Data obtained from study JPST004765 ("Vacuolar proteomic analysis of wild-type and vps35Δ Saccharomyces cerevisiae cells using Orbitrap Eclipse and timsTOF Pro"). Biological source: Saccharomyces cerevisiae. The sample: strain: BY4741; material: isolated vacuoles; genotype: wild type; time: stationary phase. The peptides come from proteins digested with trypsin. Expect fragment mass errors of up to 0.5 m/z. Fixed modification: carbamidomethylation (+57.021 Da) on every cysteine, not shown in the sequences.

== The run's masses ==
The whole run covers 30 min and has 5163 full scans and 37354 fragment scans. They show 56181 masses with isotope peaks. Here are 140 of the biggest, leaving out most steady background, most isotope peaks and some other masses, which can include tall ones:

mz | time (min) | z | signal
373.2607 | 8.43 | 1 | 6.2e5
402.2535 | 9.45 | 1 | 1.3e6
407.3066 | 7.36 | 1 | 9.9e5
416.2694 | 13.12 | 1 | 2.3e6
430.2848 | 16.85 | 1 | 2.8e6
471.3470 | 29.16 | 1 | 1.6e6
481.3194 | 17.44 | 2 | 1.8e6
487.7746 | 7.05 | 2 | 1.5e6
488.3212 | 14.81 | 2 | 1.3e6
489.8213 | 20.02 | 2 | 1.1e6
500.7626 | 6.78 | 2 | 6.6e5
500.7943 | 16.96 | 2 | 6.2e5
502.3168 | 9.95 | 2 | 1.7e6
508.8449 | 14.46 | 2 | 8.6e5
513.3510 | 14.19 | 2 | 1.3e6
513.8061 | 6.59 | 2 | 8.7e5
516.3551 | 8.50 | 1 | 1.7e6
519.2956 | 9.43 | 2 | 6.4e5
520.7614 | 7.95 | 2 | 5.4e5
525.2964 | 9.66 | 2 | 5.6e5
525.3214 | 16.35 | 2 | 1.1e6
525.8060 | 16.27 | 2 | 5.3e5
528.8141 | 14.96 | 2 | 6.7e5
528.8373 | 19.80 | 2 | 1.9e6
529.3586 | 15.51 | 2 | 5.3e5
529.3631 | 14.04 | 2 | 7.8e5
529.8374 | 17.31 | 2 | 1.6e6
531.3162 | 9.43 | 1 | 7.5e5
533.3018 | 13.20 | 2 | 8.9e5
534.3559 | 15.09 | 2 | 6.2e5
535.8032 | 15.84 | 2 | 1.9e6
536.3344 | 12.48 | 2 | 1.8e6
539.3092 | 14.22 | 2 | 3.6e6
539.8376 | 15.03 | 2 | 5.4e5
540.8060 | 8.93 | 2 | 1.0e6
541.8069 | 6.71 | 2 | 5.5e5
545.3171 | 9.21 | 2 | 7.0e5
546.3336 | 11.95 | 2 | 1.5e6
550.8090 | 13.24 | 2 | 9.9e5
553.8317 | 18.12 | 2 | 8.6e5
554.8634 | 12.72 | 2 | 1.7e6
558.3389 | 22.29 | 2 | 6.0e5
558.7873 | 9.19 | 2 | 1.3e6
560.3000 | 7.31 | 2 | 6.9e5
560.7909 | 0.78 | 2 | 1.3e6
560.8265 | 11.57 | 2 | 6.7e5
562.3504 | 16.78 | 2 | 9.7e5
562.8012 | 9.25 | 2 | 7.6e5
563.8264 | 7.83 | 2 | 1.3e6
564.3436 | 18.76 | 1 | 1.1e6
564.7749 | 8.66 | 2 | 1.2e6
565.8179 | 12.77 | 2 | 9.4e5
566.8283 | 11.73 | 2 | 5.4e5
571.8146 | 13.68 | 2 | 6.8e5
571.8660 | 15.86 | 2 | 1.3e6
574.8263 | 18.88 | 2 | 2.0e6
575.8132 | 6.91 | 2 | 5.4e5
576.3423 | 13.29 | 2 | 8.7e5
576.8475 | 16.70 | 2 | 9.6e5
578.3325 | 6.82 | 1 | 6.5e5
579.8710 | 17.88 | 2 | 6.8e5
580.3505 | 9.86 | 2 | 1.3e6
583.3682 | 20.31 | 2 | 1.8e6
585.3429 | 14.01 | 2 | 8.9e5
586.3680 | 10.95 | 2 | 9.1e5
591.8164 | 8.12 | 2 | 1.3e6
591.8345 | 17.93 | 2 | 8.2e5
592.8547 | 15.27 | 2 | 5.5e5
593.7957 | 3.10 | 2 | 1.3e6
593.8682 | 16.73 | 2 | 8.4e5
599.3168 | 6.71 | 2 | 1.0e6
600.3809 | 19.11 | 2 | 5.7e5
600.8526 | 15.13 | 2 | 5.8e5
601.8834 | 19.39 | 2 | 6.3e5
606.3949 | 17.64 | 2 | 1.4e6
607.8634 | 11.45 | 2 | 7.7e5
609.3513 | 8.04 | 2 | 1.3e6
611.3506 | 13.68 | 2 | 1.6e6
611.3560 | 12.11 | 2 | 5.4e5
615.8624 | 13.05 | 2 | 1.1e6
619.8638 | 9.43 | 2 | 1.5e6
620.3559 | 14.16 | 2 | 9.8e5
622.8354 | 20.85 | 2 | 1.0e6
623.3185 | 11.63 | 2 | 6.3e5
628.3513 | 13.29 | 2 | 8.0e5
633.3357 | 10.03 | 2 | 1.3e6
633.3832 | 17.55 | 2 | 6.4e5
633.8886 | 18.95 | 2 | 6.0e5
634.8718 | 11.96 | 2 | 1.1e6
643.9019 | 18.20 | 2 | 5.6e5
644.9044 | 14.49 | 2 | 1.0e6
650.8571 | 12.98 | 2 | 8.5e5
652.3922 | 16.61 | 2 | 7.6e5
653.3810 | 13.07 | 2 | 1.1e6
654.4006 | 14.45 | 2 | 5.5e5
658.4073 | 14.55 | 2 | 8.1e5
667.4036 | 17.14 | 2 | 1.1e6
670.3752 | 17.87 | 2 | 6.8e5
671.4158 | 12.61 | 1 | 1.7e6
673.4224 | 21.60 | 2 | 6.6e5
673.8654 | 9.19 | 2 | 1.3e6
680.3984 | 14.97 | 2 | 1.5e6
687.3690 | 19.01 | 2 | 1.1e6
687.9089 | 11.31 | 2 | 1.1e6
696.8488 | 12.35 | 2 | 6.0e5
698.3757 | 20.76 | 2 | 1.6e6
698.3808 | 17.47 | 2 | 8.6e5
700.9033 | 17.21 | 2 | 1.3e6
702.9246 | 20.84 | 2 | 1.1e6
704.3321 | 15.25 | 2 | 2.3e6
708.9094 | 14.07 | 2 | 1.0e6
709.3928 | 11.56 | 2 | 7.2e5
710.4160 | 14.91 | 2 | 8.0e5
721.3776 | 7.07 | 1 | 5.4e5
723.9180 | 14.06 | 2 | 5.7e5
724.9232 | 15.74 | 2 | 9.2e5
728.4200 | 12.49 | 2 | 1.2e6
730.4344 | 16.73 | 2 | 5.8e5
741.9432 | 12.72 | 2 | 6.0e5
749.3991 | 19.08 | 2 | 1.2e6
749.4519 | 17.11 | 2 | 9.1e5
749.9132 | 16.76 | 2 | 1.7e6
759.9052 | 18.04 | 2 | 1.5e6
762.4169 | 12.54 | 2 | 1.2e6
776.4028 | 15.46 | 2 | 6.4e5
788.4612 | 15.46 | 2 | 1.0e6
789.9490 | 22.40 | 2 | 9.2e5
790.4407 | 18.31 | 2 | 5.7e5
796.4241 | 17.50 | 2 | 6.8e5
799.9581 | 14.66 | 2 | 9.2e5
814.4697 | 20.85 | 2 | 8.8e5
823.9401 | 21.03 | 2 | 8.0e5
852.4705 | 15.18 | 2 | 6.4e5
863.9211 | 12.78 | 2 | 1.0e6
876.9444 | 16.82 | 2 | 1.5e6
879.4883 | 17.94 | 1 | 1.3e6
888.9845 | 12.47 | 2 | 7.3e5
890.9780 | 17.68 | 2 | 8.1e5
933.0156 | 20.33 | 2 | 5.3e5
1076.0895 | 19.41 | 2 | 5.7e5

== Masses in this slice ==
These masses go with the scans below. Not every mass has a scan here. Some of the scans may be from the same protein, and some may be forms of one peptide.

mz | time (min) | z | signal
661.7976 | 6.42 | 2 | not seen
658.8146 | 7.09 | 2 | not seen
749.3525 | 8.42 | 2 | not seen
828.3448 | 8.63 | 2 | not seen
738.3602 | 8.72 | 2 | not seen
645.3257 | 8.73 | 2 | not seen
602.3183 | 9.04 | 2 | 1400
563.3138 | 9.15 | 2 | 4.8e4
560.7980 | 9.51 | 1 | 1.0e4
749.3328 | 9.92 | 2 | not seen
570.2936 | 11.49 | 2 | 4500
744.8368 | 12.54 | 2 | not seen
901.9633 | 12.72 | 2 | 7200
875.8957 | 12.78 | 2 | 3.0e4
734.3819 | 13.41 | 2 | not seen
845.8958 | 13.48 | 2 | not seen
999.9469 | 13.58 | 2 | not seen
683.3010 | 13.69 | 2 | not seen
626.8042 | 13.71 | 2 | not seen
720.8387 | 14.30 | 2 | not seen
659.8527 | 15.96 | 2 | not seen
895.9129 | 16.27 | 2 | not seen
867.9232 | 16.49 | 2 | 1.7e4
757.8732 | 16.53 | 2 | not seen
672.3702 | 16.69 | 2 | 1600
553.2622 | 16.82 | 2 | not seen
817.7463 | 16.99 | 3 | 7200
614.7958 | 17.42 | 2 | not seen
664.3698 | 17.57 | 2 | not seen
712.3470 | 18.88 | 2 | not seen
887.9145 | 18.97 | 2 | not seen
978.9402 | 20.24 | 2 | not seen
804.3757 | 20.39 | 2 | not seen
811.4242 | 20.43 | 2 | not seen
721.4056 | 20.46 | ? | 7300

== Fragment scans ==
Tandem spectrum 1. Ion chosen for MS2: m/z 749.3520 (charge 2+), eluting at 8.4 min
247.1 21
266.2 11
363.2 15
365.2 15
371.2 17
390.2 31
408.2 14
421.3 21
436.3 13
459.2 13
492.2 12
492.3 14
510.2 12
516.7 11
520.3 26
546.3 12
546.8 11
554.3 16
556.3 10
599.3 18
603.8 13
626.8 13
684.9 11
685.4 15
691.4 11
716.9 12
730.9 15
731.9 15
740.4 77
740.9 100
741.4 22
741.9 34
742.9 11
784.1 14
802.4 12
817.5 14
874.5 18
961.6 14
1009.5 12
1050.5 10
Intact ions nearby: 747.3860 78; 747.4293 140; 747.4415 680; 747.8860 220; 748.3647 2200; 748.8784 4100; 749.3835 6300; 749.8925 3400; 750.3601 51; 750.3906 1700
Peptide call: EYDESGPSIVHHK
Reliability: 0.99
Source protein: Actin (ACT1, P60010)
Peak identities: 740.4 (p-H2O++), 390.2 (b3-H2O), 520.3 (y4), 421.3 (y3), 874.5 (y8), 817.5 (y7), 408.2 (b3), 961.6 (y9), 266.2 (y2-H2O), 684.9 (y12++)

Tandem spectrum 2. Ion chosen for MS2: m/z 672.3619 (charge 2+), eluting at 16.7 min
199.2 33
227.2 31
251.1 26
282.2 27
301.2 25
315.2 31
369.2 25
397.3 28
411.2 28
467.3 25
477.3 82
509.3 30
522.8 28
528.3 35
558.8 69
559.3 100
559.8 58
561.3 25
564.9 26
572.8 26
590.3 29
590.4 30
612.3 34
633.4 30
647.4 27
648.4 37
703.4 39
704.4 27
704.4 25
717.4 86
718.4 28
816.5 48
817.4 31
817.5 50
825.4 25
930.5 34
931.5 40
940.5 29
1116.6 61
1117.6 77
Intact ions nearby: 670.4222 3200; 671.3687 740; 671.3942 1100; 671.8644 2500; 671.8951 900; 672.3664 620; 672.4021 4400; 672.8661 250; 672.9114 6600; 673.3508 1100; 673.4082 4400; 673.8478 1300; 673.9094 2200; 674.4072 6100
Peptide call: NIGQDILLNDTK
Reliability: 0.99
Source protein: Heat shock protein 78, mitochondrial (HSP78, P33416)
Peak identities: 477.3 (y4), 558.8 (y10++), 1116.6 (y10), 816.5 (y7), 931.5 (y8), 703.4 (y6), 528.3 (b5), 817.4 (y7 iso1), 590.4 (y5)

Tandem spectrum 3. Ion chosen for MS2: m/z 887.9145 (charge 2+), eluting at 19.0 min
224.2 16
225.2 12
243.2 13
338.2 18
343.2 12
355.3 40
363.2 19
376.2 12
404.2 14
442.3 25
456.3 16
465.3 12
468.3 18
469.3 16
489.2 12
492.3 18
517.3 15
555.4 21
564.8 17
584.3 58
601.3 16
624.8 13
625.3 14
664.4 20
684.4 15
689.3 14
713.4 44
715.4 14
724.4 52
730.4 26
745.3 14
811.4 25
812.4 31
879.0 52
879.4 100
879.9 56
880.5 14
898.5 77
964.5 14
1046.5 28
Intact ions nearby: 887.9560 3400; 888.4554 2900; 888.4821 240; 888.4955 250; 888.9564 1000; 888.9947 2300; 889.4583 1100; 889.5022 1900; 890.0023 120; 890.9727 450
Peptide call: QLIMDEFSSPYTESK
Reliability: 0.99
Source protein: Vacuolar protein sorting/targeting protein VPS10 (PEP1, P32319)
Peak identities: 898.5 (y8), 584.3 (b5-NH3), 879.0 (p-H2O++), 724.4 (y6), 713.4 (b6-NH3), 355.3 (b3), 730.4 (b6), 811.4 (y7), 363.2 (y3), 468.3 (b4-H2O), 338.2 (b3-NH3), 224.2 (b2-H2O), 601.3 (b5), 964.5 (b8)

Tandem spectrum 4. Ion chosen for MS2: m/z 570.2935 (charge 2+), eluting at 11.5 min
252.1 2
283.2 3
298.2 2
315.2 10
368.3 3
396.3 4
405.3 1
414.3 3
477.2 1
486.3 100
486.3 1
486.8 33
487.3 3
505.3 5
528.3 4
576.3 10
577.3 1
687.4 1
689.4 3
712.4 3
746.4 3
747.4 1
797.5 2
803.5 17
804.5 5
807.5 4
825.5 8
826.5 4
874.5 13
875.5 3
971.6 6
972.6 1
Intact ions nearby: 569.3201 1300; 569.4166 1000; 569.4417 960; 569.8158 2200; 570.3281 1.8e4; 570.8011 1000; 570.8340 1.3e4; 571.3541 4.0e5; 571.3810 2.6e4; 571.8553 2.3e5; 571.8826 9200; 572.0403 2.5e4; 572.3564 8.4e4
Peptide call: LYHNPSLPAQ
Reliability: 0.80
Runners-up: anything else - 0.20
Source protein: Carboxylic acid transporter protein homolog (JEN1, P36035), if the peptide is right
Peak identities: 315.2 (y3), 825.5 (b7), 826.5 (b7 iso1), 396.3 (b3-H2O), 807.5 (b7-H2O), 528.3 (b4), 414.3 (b3), 712.4 (b6), 797.5 (a7), 298.2 (y3-NH3)

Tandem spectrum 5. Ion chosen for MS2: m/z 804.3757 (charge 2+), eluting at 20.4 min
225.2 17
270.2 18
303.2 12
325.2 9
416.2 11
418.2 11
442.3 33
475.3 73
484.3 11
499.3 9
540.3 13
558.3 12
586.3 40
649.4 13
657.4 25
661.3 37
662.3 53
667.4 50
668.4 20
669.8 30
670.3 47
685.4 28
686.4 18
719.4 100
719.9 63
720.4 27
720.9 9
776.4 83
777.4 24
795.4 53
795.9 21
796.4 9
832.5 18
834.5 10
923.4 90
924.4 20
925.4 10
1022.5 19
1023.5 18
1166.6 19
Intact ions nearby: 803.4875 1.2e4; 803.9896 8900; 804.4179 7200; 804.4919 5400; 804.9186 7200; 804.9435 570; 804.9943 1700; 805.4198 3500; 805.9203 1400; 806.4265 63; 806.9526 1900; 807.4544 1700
Peptide call: GIVGDGSVFDWGDQR
Reliability: 0.99
Source protein: Vacuolar protein sorting/targeting protein VPS10 (PEP1, P32319)
Peak identities: 719.4 (y13++), 923.4 (y7), 776.4 (y6), 475.3 (y4), 795.4 (p-H2O++), 667.4 (b8-H2O), 586.3 (b7), 661.3 (y5), 442.3 (b5), 669.8 (y12++), 685.4 (b8), 657.4 (a8), 777.4 (y6 iso1), 668.4 (b8-H2O iso1), 924.4 (y7 iso1), 1166.6 (y10), 1022.5 (y8), 832.5 (b9), 270.2 (b3), 303.2 (y2), 558.3 (a7), 418.2 (y3), 499.3 (b6)

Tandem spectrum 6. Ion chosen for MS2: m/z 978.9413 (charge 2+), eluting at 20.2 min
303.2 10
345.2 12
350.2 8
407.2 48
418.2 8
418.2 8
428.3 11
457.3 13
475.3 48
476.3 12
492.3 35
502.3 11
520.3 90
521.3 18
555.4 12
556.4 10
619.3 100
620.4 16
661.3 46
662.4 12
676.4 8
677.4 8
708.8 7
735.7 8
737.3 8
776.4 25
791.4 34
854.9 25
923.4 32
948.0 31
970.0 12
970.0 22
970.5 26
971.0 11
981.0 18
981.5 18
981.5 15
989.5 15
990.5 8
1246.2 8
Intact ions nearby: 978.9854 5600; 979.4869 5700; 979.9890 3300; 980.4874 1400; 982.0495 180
Compared with scan 5, this peptide measures about 349.13 Da heavier. Recurring here: scan 5's y2, y3, y4, y5, y6 and y7. Shifted by that mass: scan 5's b3 to 619.3 (b6 here), b5 to 791.4 (b8 here).
Peptide call: M[Oxidation]TTGIVGDGSVFDWGDQR
Reliability: 0.99
Source protein: Vacuolar protein sorting/targeting protein VPS10 (PEP1, P32319)
Peak identities: 619.3 (b6), 520.3 (b5), 407.2 (b4), 475.3 (y4), 661.3 (y5), 492.3 (a5), 791.4 (b8), 923.4 (y7), 776.4 (y6), 854.9 (y16++), 970.0 (p-H2O++), 521.3 (b5 iso1), 620.4 (b6 iso1), 457.3 (y4-H2O), 662.4 (y5 iso1), 555.4 (y9++), 476.3 (y4 iso1), 502.3 (b5-H2O), 303.2 (y2), 418.2 (y3), 676.4 (b7), 350.2 (b3)

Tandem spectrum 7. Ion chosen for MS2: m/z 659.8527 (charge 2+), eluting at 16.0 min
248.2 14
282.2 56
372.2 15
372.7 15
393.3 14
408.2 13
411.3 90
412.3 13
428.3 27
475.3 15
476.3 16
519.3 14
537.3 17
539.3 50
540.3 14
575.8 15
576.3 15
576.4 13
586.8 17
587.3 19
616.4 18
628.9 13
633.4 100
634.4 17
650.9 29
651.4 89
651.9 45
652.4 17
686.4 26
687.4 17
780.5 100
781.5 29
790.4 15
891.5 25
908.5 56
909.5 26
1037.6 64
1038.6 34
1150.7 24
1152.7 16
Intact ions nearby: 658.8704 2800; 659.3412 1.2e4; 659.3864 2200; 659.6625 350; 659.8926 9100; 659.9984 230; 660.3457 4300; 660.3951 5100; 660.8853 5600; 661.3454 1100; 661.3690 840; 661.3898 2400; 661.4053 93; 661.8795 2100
Peptide call: PALEQFGTNLTK
Reliability: 0.99
Source protein: Heat shock protein 78, mitochondrial (HSP78, P33416)
Peak identities: 633.4 (y6), 780.5 (y7), 411.3 (b4), 1037.6 (y9), 908.5 (y8), 282.2 (b3), 539.3 (b5), 1038.6 (y9 iso1), 781.5 (y7 iso1), 650.9 (p-H2O++), 909.5 (y8 iso1), 686.4 (b6), 891.5 (y8-NH3), 1150.7 (y10), 616.4 (y6-NH3), 634.4 (y6 iso1), 575.8 (y10++), 475.3 (y4), 576.3 (y5), 540.3 (b5 iso1), 393.3 (b4-H2O), 248.2 (y2), 519.3 (y9++), 412.3 (b4 iso1)

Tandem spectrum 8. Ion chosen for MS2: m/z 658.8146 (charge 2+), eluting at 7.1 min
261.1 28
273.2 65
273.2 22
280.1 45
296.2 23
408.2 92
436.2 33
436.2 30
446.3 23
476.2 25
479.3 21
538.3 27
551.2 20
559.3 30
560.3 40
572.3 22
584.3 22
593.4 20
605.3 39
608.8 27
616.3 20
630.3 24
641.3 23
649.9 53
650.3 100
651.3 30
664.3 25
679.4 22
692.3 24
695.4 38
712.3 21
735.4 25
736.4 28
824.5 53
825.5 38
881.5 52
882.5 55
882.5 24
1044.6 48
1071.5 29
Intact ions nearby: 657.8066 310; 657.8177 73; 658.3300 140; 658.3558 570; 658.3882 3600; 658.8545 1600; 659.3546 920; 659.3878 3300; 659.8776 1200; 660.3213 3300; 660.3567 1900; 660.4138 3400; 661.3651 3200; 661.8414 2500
Peptide call: TGNYGESPNHIK
Reliability: 0.90
Source protein: ATPase-stabilizing factor 15 kDa protein (STF2, P16965)
Peak identities: 408.2 (a4), 273.2 (b3), 649.9 (p-H2O++), 824.5 (y7), 881.5 (y8), 1044.6 (y9), 605.3 (b6-NH3), 695.4 (y6), 436.2 (b4), 476.2 (b5-NH3), 692.3 (b7-NH3)

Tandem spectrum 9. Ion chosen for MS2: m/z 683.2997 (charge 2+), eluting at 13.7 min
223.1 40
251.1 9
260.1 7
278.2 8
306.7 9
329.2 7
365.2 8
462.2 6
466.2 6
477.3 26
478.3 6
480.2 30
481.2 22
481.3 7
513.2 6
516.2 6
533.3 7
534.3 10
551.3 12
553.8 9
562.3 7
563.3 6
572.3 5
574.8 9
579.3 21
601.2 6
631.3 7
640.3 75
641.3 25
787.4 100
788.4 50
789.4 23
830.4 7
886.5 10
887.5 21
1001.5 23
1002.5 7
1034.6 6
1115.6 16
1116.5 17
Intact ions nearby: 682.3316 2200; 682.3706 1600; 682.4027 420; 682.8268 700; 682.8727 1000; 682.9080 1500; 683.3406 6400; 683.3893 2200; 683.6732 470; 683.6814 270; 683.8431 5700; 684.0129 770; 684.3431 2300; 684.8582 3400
Peptide call: SYNDVFYSDGAK
Reliability: 0.99
Source protein: Glutathione-independent glyoxalase HSP31 (HSP31, Q04432)
Peak identities: 787.4 (y7), 640.3 (y6), 788.4 (y7 iso1), 223.1 (a2), 480.2 (b4), 477.3 (y5), 641.3 (y6 iso1), 1001.5 (y9), 579.3 (b5), 1115.6 (y10), 551.3 (a5), 886.5 (y8), 251.1 (b2), 365.2 (b3), 562.3 (b5-NH3), 1002.5 (y9 iso1), 478.3 (y5 iso1), 462.2 (b4-H2O)

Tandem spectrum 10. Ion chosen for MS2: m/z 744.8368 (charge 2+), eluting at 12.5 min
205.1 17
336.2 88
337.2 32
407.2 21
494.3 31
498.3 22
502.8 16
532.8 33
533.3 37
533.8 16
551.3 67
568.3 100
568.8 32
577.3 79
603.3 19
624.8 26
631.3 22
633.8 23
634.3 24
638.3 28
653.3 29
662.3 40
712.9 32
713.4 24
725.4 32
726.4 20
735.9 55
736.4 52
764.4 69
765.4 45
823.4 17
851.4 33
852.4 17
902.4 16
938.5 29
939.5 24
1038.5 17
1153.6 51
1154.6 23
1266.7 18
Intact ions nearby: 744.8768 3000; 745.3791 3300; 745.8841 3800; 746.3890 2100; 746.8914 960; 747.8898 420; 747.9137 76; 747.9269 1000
Peptide call: DIRDTYSSGSALGM[Oxidation]
Reliability: 0.99
Source protein: Vacuolar protein sorting/targeting protein VPS10 (PEP1, P32319) (or a close relative)
Peak identities: 336.2 (y3), 577.3 (b11++), 764.4 (b6), 551.3 (y6), 735.9 (p-H2O++), 1153.6 (b11), 662.3 (b13++), 851.4 (b7), 725.4 (y8), 494.3 (y5), 938.5 (b8), 638.3 (y7), 1154.6 (b11 iso1), 633.8 (b12++), 498.3 (b9++), 407.2 (y4), 1266.7 (b12), 852.4 (b7 iso1), 823.4 (a7), 205.1 (y2-H2O)

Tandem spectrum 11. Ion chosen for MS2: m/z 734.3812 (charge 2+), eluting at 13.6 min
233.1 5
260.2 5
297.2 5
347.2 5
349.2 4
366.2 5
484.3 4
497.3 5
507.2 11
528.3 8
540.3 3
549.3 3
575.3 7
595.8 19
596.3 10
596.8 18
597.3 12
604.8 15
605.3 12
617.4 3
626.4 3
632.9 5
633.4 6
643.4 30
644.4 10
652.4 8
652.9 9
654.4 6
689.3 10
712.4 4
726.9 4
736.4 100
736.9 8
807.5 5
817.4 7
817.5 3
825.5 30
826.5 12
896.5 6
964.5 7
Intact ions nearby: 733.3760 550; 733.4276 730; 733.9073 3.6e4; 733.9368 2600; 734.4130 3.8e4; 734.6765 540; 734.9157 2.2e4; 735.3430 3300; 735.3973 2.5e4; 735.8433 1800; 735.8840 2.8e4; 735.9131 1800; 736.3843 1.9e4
Peptide call: LYHNPSLPAQSIQ
Reliability: 0.99
Source protein: Carboxylic acid transporter protein homolog (JEN1, P36035)
Peak identities: 643.4 (y6), 825.5 (b7), 604.8 (b11++), 597.3 (a5), 826.5 (b7 iso1), 596.3 (y11++), 644.4 (y6 iso1), 528.3 (b4), 347.2 (y3), 260.2 (y2), 807.5 (b7-H2O), 712.4 (b6), 626.4 (y6-NH3)

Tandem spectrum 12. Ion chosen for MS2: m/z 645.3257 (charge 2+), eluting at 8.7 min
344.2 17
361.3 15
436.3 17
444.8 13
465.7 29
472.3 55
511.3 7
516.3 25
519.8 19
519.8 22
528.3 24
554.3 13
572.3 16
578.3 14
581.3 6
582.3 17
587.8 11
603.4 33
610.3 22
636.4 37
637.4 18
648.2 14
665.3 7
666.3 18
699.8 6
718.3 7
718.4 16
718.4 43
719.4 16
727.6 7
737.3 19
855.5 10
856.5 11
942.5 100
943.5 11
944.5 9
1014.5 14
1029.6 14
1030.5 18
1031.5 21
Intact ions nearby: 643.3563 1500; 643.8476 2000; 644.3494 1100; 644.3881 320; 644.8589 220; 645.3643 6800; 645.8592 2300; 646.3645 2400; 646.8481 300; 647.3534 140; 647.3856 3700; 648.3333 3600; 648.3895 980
Peptide call: AYISHDGGQTIK
Reliability: 0.99
Source protein: Vacuolar protein sorting/targeting protein VPS10 (PEP1, P32319) (or a close relative)
Peak identities: 942.5 (y9), 718.4 (y7), 636.4 (p-H2O++), 603.4 (y6), 528.3 (y5-H2O or y10++), 1030.5 (b10), 344.2 (b6++ or y3-NH3), 572.3 (b5), 719.4 (y7 iso1), 361.3 (y3), 554.3 (b5-H2O), 943.5 (y9 iso1), 855.5 (y8)

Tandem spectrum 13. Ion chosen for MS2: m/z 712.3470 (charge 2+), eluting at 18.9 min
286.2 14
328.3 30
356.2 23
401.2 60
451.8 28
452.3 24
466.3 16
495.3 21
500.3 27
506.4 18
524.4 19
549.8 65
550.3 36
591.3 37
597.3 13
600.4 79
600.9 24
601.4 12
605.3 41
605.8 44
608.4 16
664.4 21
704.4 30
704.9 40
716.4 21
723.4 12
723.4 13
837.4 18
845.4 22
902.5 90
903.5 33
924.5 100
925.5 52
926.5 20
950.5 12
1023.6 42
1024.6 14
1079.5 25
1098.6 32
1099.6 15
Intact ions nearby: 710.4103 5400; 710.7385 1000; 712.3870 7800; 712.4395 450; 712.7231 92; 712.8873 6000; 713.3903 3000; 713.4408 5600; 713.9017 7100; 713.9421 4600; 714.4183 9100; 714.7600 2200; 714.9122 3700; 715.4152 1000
Peptide call: DVWVSNDLSNFK
Reliability: 0.99
Source protein: Vacuolar protein sorting/targeting protein VPS10 (PEP1, P32319)
Peak identities: 924.5 (y8), 401.2 (b3), 925.5 (y8 iso1), 1023.6 (y9), 605.3 (y10++), 591.3 (y5-NH3), 500.3 (b4), 495.3 (y4), 837.4 (y7), 608.4 (y5), 1024.6 (y9 iso1), 723.4 (y6)

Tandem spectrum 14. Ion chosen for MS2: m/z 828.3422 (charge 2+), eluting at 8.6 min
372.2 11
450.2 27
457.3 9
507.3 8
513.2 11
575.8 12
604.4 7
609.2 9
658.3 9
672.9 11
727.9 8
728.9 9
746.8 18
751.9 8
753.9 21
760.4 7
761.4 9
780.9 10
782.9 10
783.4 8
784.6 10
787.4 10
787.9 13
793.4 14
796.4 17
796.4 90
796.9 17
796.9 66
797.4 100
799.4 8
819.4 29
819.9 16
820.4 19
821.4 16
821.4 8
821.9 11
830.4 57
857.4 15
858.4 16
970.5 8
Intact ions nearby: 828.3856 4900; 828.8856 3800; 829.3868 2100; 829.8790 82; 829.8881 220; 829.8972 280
Peptide call: HSM[Oxidation]QGEIYEDAM[Oxidation]GR
Reliability: 0.90
Source protein: Vacuolar protein sorting/targeting protein VPS10 (PEP1, P32319)
Peak identities: 819.4 (p-H2O++), 450.2 (y4), 857.4 (y7), 372.2 (b3), 658.3 (a6), 799.4 (b7), 970.5 (y8)

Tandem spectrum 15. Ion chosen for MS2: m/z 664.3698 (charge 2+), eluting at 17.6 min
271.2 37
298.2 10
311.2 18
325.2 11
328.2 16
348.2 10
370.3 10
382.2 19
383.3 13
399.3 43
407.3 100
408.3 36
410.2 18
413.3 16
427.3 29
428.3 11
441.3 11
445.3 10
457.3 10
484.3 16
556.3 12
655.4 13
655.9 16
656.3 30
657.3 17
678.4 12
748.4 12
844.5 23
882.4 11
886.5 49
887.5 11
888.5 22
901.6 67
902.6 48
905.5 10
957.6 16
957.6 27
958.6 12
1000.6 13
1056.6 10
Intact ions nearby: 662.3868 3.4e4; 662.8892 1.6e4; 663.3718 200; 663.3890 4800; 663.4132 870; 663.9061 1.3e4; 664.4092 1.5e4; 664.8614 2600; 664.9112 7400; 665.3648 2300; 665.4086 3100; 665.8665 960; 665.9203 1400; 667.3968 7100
Peptide call: GVGNVGPNLLPYK
Reliability: 0.80
Runners-up: anything else - 0.20
Source protein: Vacuolar protein sorting/targeting protein VPS10 (PEP1, P32319), if the peptide is right
Peak identities: 407.3 (y3), 901.6 (y8), 902.6 (y8 iso1), 399.3 (a5), 408.3 (y3 iso1), 656.3 (p-NH3++), 427.3 (b5), 844.5 (y7), 311.2 (b4-NH3), 410.2 (b5-NH3), 328.2 (b4), 484.3 (b6), 655.4 (p-H2O++), 1000.6 (y9), 678.4 (b8-NH3), 428.3 (b5 iso1)

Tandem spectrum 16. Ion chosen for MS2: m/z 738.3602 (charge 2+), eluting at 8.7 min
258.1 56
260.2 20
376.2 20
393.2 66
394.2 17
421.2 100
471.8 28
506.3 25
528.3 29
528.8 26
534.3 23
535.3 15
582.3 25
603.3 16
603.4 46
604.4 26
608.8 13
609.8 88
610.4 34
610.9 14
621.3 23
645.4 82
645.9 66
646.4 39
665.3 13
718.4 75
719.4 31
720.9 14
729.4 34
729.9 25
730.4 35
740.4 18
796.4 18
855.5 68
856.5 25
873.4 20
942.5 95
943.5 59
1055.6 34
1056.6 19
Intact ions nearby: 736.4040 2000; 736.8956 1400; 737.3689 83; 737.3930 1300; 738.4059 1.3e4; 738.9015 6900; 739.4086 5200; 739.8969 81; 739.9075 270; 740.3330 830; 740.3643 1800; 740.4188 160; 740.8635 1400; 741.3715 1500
Relative to scan 12, this peptide measures about 186.07 Da heavier. The peaks in common include scan 12's y6, y7, y8 and y9.
Peptide call: GEAYISHDGGQTIK
Reliability: 0.99
Source protein: Vacuolar protein sorting/targeting protein VPS10 (PEP1, P32319)
Peak identities: 421.2 (b4), 942.5 (y9), 609.8 (y11++), 645.4 (y12++), 718.4 (y7), 855.5 (y8), 393.2 (a4), 943.5 (y9 iso1), 258.1 (b3), 603.4 (y6), 1055.6 (y10), 729.4 (p-H2O++), 719.4 (y7 iso1), 528.3 (y5-H2O or y10++), 471.8 (y9++), 856.5 (y8 iso1), 506.3 (a5), 534.3 (b5), 621.3 (b6), 873.4 (b8), 260.2 (y2), 1056.6 (y10 iso1), 740.4 (b7-H2O), 608.8 (b12++), 665.3 (b13++)

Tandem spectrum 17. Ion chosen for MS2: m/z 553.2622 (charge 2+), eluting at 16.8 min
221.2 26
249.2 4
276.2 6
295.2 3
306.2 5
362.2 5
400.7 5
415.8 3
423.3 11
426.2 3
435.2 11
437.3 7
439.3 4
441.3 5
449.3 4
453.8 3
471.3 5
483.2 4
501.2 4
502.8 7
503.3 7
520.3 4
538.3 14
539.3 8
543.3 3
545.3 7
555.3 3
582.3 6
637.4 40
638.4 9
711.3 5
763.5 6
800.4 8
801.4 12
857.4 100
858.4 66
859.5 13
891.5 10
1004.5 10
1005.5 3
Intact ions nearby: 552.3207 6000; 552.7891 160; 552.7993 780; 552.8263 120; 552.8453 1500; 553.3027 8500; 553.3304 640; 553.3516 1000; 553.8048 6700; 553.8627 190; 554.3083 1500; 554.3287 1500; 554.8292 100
Peptide call: TFGYVDFEK
Reliability: 0.99
Source protein: Vacuolar protein sorting/targeting protein VPS10 (PEP1, P32319) (or a close relative)
Peak identities: 857.4 (y7), 858.4 (y7 iso1), 637.4 (y5), 221.2 (a2), 538.3 (y4), 423.3 (y3), 1004.5 (y8), 638.4 (y5 iso1), 800.4 (y6), 502.8 (y8++), 276.2 (y2), 306.2 (b3), 400.7 (y6++), 441.3 (a4), 249.2 (b2), 520.3 (y4-H2O), 1005.5 (y8 iso1)

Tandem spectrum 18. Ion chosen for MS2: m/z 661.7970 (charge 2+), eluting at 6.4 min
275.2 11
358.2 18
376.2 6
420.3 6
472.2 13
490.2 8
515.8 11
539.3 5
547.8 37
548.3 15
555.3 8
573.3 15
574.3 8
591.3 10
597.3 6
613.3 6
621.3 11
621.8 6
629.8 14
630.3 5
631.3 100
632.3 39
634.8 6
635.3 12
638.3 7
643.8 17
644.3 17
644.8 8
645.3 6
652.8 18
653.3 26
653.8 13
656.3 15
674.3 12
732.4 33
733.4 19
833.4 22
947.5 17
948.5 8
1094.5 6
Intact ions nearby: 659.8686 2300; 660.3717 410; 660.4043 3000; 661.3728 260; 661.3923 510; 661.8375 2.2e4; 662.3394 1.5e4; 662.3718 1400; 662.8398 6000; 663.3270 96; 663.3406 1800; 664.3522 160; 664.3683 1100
Peptide call: EVM[Oxidation]NTTPDGSGAK
Reliability: 0.99
Source protein: Vacuolar protein sorting/targeting protein VPS10 (PEP1, P32319)
Peak identities: 631.3 (y7), 632.3 (y7 iso1), 547.8 (y11++), 732.4 (y8), 833.4 (y9), 733.4 (y8 iso1), 358.2 (b3-H2O), 652.8 (p-H2O++), 947.5 (y10), 573.3 (b5-H2O), 472.2 (b4-H2O), 674.3 (b6-H2O), 275.2 (y3), 591.3 (b5), 948.5 (y10 iso1), 490.2 (b4), 376.2 (b3), 613.3 (y7-H2O), 597.3 (y12++), 1094.5 (y11)

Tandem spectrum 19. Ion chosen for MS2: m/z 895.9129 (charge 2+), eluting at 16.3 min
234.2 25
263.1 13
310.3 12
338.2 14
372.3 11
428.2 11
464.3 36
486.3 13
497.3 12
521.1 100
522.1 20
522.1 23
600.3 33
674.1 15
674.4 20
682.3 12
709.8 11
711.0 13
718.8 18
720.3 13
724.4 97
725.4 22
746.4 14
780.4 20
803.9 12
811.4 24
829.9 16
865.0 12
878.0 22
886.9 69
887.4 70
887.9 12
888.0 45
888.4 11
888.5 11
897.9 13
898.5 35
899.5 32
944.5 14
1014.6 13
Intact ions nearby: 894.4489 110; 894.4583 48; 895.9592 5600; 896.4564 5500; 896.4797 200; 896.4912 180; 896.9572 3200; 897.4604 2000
Relative to scan 3, this peptide measures about 16.00 Da heavier. The peaks in common include that scan's y6, y7 and y8. Shifted by that mass: scan 3's b6 to 746.4.
Peptide call: QLIM[Oxidation]DEFSSPYTESK
Reliability: 0.99
Source protein: Vacuolar protein sorting/targeting protein VPS10 (PEP1, P32319)
Peak identities: 724.4 (y6), 886.9 (p-H2O++), 464.3 (y4), 898.5 (y8), 600.3 (b5-NH3), 234.2 (y2), 811.4 (y7), 725.4 (y6 iso1), 718.8 (y12++), 746.4 (b6), 338.2 (b3-NH3)

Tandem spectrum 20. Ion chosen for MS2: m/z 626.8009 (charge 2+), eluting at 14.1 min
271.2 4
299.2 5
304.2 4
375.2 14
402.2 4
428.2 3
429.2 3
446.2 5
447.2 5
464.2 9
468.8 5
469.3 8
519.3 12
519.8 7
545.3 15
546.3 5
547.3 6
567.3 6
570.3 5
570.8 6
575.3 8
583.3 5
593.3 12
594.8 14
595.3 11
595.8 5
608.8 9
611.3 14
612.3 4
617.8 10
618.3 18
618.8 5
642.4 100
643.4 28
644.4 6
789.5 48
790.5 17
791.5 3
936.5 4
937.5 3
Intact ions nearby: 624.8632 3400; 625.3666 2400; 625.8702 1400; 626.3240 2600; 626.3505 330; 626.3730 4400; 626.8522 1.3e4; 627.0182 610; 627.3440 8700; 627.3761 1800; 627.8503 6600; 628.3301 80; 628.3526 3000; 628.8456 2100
Peptide call: GGTTM[Oxidation]FPGIAER
Reliability: 0.99
Source protein: Actin (ACT1, P60010)
Peak identities: 642.4 (y6), 789.5 (y7), 643.4 (y6 iso1), 790.5 (y7 iso1), 545.3 (y5), 611.3 (b6), 375.2 (y3), 519.3 (y9++), 593.3 (b6-H2O), 617.8 (p-H2O++), 464.2 (b5), 446.2 (b5-H2O), 468.8 (y8++), 546.3 (y5 iso1), 583.3 (a6), 299.2 (b4-H2O), 612.3 (b6 iso1), 304.2 (y2), 936.5 (y8)

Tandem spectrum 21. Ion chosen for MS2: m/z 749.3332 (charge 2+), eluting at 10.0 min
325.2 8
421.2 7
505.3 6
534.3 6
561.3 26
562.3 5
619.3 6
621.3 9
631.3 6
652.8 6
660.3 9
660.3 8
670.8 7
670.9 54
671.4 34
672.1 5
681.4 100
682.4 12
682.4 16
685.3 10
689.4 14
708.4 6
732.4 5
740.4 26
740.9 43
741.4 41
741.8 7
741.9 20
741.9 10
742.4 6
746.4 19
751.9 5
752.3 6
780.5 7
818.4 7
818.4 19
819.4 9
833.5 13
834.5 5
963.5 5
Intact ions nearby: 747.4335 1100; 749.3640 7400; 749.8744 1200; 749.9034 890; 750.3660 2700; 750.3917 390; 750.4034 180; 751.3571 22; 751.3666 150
Peptide call: QEYDESGPSIVHH
Reliability: 0.99
Source protein: Actin (ACT1, P60010)
Peak identities: 740.4 (p-H2O++), 746.4 (y7), 689.4 (y6), 833.5 (y8), 685.3 (y12++), 421.2 (b3), 752.3 (b6), 505.3 (y4), 834.5 (y8 iso1)

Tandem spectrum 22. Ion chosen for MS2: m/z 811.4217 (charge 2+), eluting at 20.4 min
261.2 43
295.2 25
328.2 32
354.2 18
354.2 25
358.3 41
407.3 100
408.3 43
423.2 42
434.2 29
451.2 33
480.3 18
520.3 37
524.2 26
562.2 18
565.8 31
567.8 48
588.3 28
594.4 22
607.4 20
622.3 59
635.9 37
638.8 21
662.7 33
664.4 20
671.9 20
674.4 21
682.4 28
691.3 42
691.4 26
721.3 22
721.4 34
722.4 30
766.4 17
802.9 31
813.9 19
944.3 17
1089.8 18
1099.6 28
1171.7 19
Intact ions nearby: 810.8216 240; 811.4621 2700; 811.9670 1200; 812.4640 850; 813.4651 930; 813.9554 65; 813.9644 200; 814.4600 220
Peptide call: M[Oxidation]FGVGNVGPNLLPYK
Reliability: 0.99
Source protein: Vacuolar protein sorting/targeting protein VPS10 (PEP1, P32319)
Peak identities: 407.3 (y3), 622.3 (b6), 423.2 (a4 or y7++), 520.3 (y4), 635.9 (y12++), 721.4 (b7), 451.2 (b4), 434.2 (b4-NH3), 295.2 (b2), 594.4 (a6), 664.4 (y13++), 1171.7 (y11), 480.3 (a5)

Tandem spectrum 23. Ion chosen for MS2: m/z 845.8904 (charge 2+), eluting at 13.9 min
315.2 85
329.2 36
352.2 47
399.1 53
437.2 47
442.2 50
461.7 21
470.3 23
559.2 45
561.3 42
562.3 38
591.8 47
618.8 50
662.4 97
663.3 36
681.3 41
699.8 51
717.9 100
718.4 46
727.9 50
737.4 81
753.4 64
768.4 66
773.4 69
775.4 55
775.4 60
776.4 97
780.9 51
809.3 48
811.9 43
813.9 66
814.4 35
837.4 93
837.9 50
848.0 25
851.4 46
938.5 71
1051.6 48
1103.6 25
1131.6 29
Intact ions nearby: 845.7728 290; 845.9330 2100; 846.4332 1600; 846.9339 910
Peptide call: AM[Oxidation]NGSYLYITNDQGK
Reliability: 0.80
Runners-up: anything else - 0.20
Source protein: Vacuolar protein sorting/targeting protein VPS10 (PEP1, P32319), if the peptide is right
Peak identities: 662.4 (y6), 315.2 (b3-H2O or y3-NH3), 938.5 (y8), 753.4 (b7), 775.4 (y7), 1051.6 (y9), 561.3 (y5), 663.3 (y6 iso1)

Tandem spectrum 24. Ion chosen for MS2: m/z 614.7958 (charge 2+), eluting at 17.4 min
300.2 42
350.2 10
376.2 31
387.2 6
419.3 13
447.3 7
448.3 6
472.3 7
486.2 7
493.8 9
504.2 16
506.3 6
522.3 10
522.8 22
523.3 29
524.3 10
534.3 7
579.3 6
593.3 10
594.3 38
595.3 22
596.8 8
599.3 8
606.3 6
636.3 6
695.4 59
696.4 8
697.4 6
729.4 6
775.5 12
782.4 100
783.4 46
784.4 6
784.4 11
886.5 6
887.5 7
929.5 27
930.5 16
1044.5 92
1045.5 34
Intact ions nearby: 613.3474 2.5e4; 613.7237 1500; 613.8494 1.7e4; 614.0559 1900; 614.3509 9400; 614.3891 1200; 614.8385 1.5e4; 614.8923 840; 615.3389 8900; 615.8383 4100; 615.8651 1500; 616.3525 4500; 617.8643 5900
Peptide call: AIDFSTAFNDK
Reliability: 0.99
Source protein: Vacuolar protein sorting/targeting protein VPS10 (PEP1, P32319)
Peak identities: 782.4 (y7), 1044.5 (y9), 695.4 (y6), 783.4 (y7 iso1), 300.2 (b3), 594.3 (y5), 1045.5 (y9 iso1), 376.2 (y3), 523.3 (y4), 929.5 (y8), 522.8 (y9++), 930.5 (y8 iso1), 419.3 (a4), 524.3 (y4 iso1), 696.4 (y6 iso1), 447.3 (b4), 534.3 (b5), 579.3 (y10++)

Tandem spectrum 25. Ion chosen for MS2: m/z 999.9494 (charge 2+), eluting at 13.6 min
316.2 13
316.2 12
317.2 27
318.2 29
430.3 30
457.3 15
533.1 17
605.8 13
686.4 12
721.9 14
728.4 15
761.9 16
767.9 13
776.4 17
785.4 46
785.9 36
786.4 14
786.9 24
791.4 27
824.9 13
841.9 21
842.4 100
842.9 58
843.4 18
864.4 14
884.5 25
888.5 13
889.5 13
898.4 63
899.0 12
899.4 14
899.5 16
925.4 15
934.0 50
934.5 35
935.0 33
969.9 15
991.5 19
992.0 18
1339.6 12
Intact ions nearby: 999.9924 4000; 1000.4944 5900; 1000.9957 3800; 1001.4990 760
Peptide call: TLTDEHEADVNNDDIIAN
Reliability: 0.85
Runners-up: anything else - 0.15
Source protein: Protein ERP2 (ERP2, P39704)
Peak identities: 842.4 (y15++), 898.4 (b16++), 934.0 (b17++), 430.3 (y4), 317.2 (y3), 316.2 (b3), 888.5 (y8), 1339.6 (b12)

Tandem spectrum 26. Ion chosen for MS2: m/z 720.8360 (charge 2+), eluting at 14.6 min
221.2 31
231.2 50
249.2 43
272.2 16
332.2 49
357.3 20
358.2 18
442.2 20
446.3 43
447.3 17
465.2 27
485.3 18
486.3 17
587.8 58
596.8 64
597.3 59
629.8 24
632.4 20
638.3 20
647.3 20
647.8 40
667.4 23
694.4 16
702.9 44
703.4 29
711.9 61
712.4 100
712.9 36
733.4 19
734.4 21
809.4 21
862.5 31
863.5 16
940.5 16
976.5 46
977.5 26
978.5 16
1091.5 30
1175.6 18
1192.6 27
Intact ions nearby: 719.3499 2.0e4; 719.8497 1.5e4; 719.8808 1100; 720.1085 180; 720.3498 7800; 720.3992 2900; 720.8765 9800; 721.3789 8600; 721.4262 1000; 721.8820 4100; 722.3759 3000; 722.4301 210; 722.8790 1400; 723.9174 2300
Peptide call: FTTDGGETWAEVK
Reliability: 0.99
Source protein: Vacuolar protein sorting/targeting protein VPS10 (PEP1, P32319)
Peak identities: 596.8 (y11++), 711.9 (p-H2O++), 231.2 (b2-H2O), 332.2 (b3-H2O), 976.5 (y9), 446.3 (y4), 249.2 (b2), 862.5 (y7), 221.2 (a2), 1091.5 (y10), 1192.6 (y11), 465.2 (b4), 977.5 (y9 iso1), 809.4 (b8), 632.4 (y5), 357.3 (y3-H2O), 638.3 (y12-H2O++), 647.3 (y12++), 733.4 (y6), 1175.6 (y11-NH3), 863.5 (y7 iso1)

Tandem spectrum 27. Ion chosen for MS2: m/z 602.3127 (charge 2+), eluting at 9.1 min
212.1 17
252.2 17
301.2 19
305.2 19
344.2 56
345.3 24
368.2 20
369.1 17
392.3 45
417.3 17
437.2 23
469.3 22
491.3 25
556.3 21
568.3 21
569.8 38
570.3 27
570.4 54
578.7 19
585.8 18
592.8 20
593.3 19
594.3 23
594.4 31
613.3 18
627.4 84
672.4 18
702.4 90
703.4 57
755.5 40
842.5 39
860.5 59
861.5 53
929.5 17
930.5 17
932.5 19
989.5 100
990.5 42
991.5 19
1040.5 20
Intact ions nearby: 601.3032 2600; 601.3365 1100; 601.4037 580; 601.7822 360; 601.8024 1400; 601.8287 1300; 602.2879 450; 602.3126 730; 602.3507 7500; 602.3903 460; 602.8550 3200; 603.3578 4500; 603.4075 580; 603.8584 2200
Peptide call: TIESAPNVSSAK
Reliability: 0.99
Source protein: Mitochondrial intermembrane space import and assembly protein 40 (MIA40, P36046)
Peak identities: 989.5 (y10), 702.4 (y7), 860.5 (y9), 344.2 (b3), 392.3 (y4), 990.5 (y10 iso1), 491.3 (y5), 1040.5 (b11-NH3), 305.2 (y3), 593.3 (p-H2O++)

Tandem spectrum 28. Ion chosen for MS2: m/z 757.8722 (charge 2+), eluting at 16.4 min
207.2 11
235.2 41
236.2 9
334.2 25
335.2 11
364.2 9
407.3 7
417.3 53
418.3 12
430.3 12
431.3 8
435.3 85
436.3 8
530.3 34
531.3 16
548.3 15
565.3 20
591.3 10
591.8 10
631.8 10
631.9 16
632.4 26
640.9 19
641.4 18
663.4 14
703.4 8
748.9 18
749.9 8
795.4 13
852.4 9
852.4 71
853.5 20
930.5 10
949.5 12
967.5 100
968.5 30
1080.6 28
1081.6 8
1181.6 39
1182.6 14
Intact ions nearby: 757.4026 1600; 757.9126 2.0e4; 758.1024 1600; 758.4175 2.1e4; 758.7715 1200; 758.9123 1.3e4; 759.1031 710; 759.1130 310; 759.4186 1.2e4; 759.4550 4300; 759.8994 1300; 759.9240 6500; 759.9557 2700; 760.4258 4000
Peptide call: AYVTIDGTEFAEAK
Reliability: 0.99
Source protein: Vacuolar protein sorting/targeting protein VPS10 (PEP1, P32319) (or a close relative)
Peak identities: 967.5 (y9), 435.3 (b4), 852.4 (y8), 417.3 (b4-H2O), 235.2 (b2), 1181.6 (y11), 530.3 (b5-H2O), 968.5 (y9 iso1), 1080.6 (y10), 334.2 (b3), 565.3 (y5), 853.5 (y8 iso1), 640.9 (y12++), 748.9 (p-H2O++), 631.9 (y12-H2O++), 531.3 (b5-H2O iso1), 548.3 (b5), 663.4 (b6), 1182.6 (y11 iso1), 795.4 (y7), 418.3 (y4), 949.5 (y9-H2O), 207.2 (a2), 591.3 (y11++), 1081.6 (y10 iso1), 436.3 (b4 iso1), 407.3 (a4)

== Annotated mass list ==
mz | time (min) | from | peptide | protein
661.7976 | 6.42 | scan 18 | EVM[Oxidation]NTTPDGSGAK | PEP1
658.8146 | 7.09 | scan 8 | TGNYGESPNHIK | STF2
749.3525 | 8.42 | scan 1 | EYDESGPSIVHHK | ACT1
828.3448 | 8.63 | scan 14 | HSM[Oxidation]QGEIYEDAM[Oxidation]GR | PEP1
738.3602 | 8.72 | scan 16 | GEAYISHDGGQTIK | PEP1
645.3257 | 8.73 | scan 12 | AYISHDGGQTIK | PEP1 (or a close relative)
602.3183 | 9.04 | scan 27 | TIESAPNVSSAK | MIA40
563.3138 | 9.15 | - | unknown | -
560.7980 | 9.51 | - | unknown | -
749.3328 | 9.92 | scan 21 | QEYDESGPSIVHH | ACT1
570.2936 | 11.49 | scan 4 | LYHNPSLPAQ (uncertain) | JEN1, if the peptide is right
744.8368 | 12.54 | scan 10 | DIRDTYSSGSALGM[Oxidation] | PEP1 (or a close relative)
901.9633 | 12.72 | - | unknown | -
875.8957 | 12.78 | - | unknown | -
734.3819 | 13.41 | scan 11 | LYHNPSLPAQSIQ | JEN1
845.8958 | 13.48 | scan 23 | AM[Oxidation]NGSYLYITNDQGK (uncertain) | PEP1, if the peptide is right
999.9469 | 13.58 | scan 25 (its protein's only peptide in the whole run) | TLTDEHEADVNNDDIIAN | ERP2 (rests on one peptide)
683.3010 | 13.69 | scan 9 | SYNDVFYSDGAK | HSP31
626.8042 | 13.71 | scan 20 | GGTTM[Oxidation]FPGIAER | ACT1
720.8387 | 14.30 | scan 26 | FTTDGGETWAEVK | PEP1
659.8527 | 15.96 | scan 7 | PALEQFGTNLTK | HSP78
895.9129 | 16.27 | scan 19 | QLIM[Oxidation]DEFSSPYTESK | PEP1
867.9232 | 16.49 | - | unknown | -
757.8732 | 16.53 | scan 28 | AYVTIDGTEFAEAK | PEP1 (or a close relative)
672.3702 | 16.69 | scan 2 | NIGQDILLNDTK | HSP78
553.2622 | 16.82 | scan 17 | TFGYVDFEK | PEP1 (or a close relative)
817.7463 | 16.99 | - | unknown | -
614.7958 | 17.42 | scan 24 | AIDFSTAFNDK | PEP1
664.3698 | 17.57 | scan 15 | GVGNVGPNLLPYK (uncertain) | PEP1, if the peptide is right
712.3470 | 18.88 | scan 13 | DVWVSNDLSNFK | PEP1
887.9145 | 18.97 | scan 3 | QLIMDEFSSPYTESK | PEP1
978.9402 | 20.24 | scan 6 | M[Oxidation]TTGIVGDGSVFDWGDQR | PEP1
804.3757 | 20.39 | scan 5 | GIVGDGSVFDWGDQR | PEP1
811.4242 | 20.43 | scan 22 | M[Oxidation]FGVGNVGPNLLPYK | PEP1
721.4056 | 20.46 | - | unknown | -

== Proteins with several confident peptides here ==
- Scans 1, 20 and 21: 3 peptides of Actin (ACT1, P60010). These scans cover residues 301-312 and 360-373 of its 375 residues.
- Scans 2 and 7: 2 peptides of Heat shock protein 78, mitochondrial (HSP78, P33416). These scans cover residues 96-107 and 655-666 of its 811 residues.
- Scans 3, 5, 6, 10, 12, 13, 14, 16, 17, 18, 19, 22, 24, 26 and 28: 14 peptides of Vacuolar protein sorting/targeting protein VPS10 (PEP1, P32319). These scans cover residues 234-248, 296-307, 317-330, 468-485, 555-567, 587-597, 761-774, 951-964, 1025-1033, 1110-1138 and 1144-1156 of its 1579 residues. 4 of the peptides could also come from a close relative. Scans 15 and 23 may belong here too.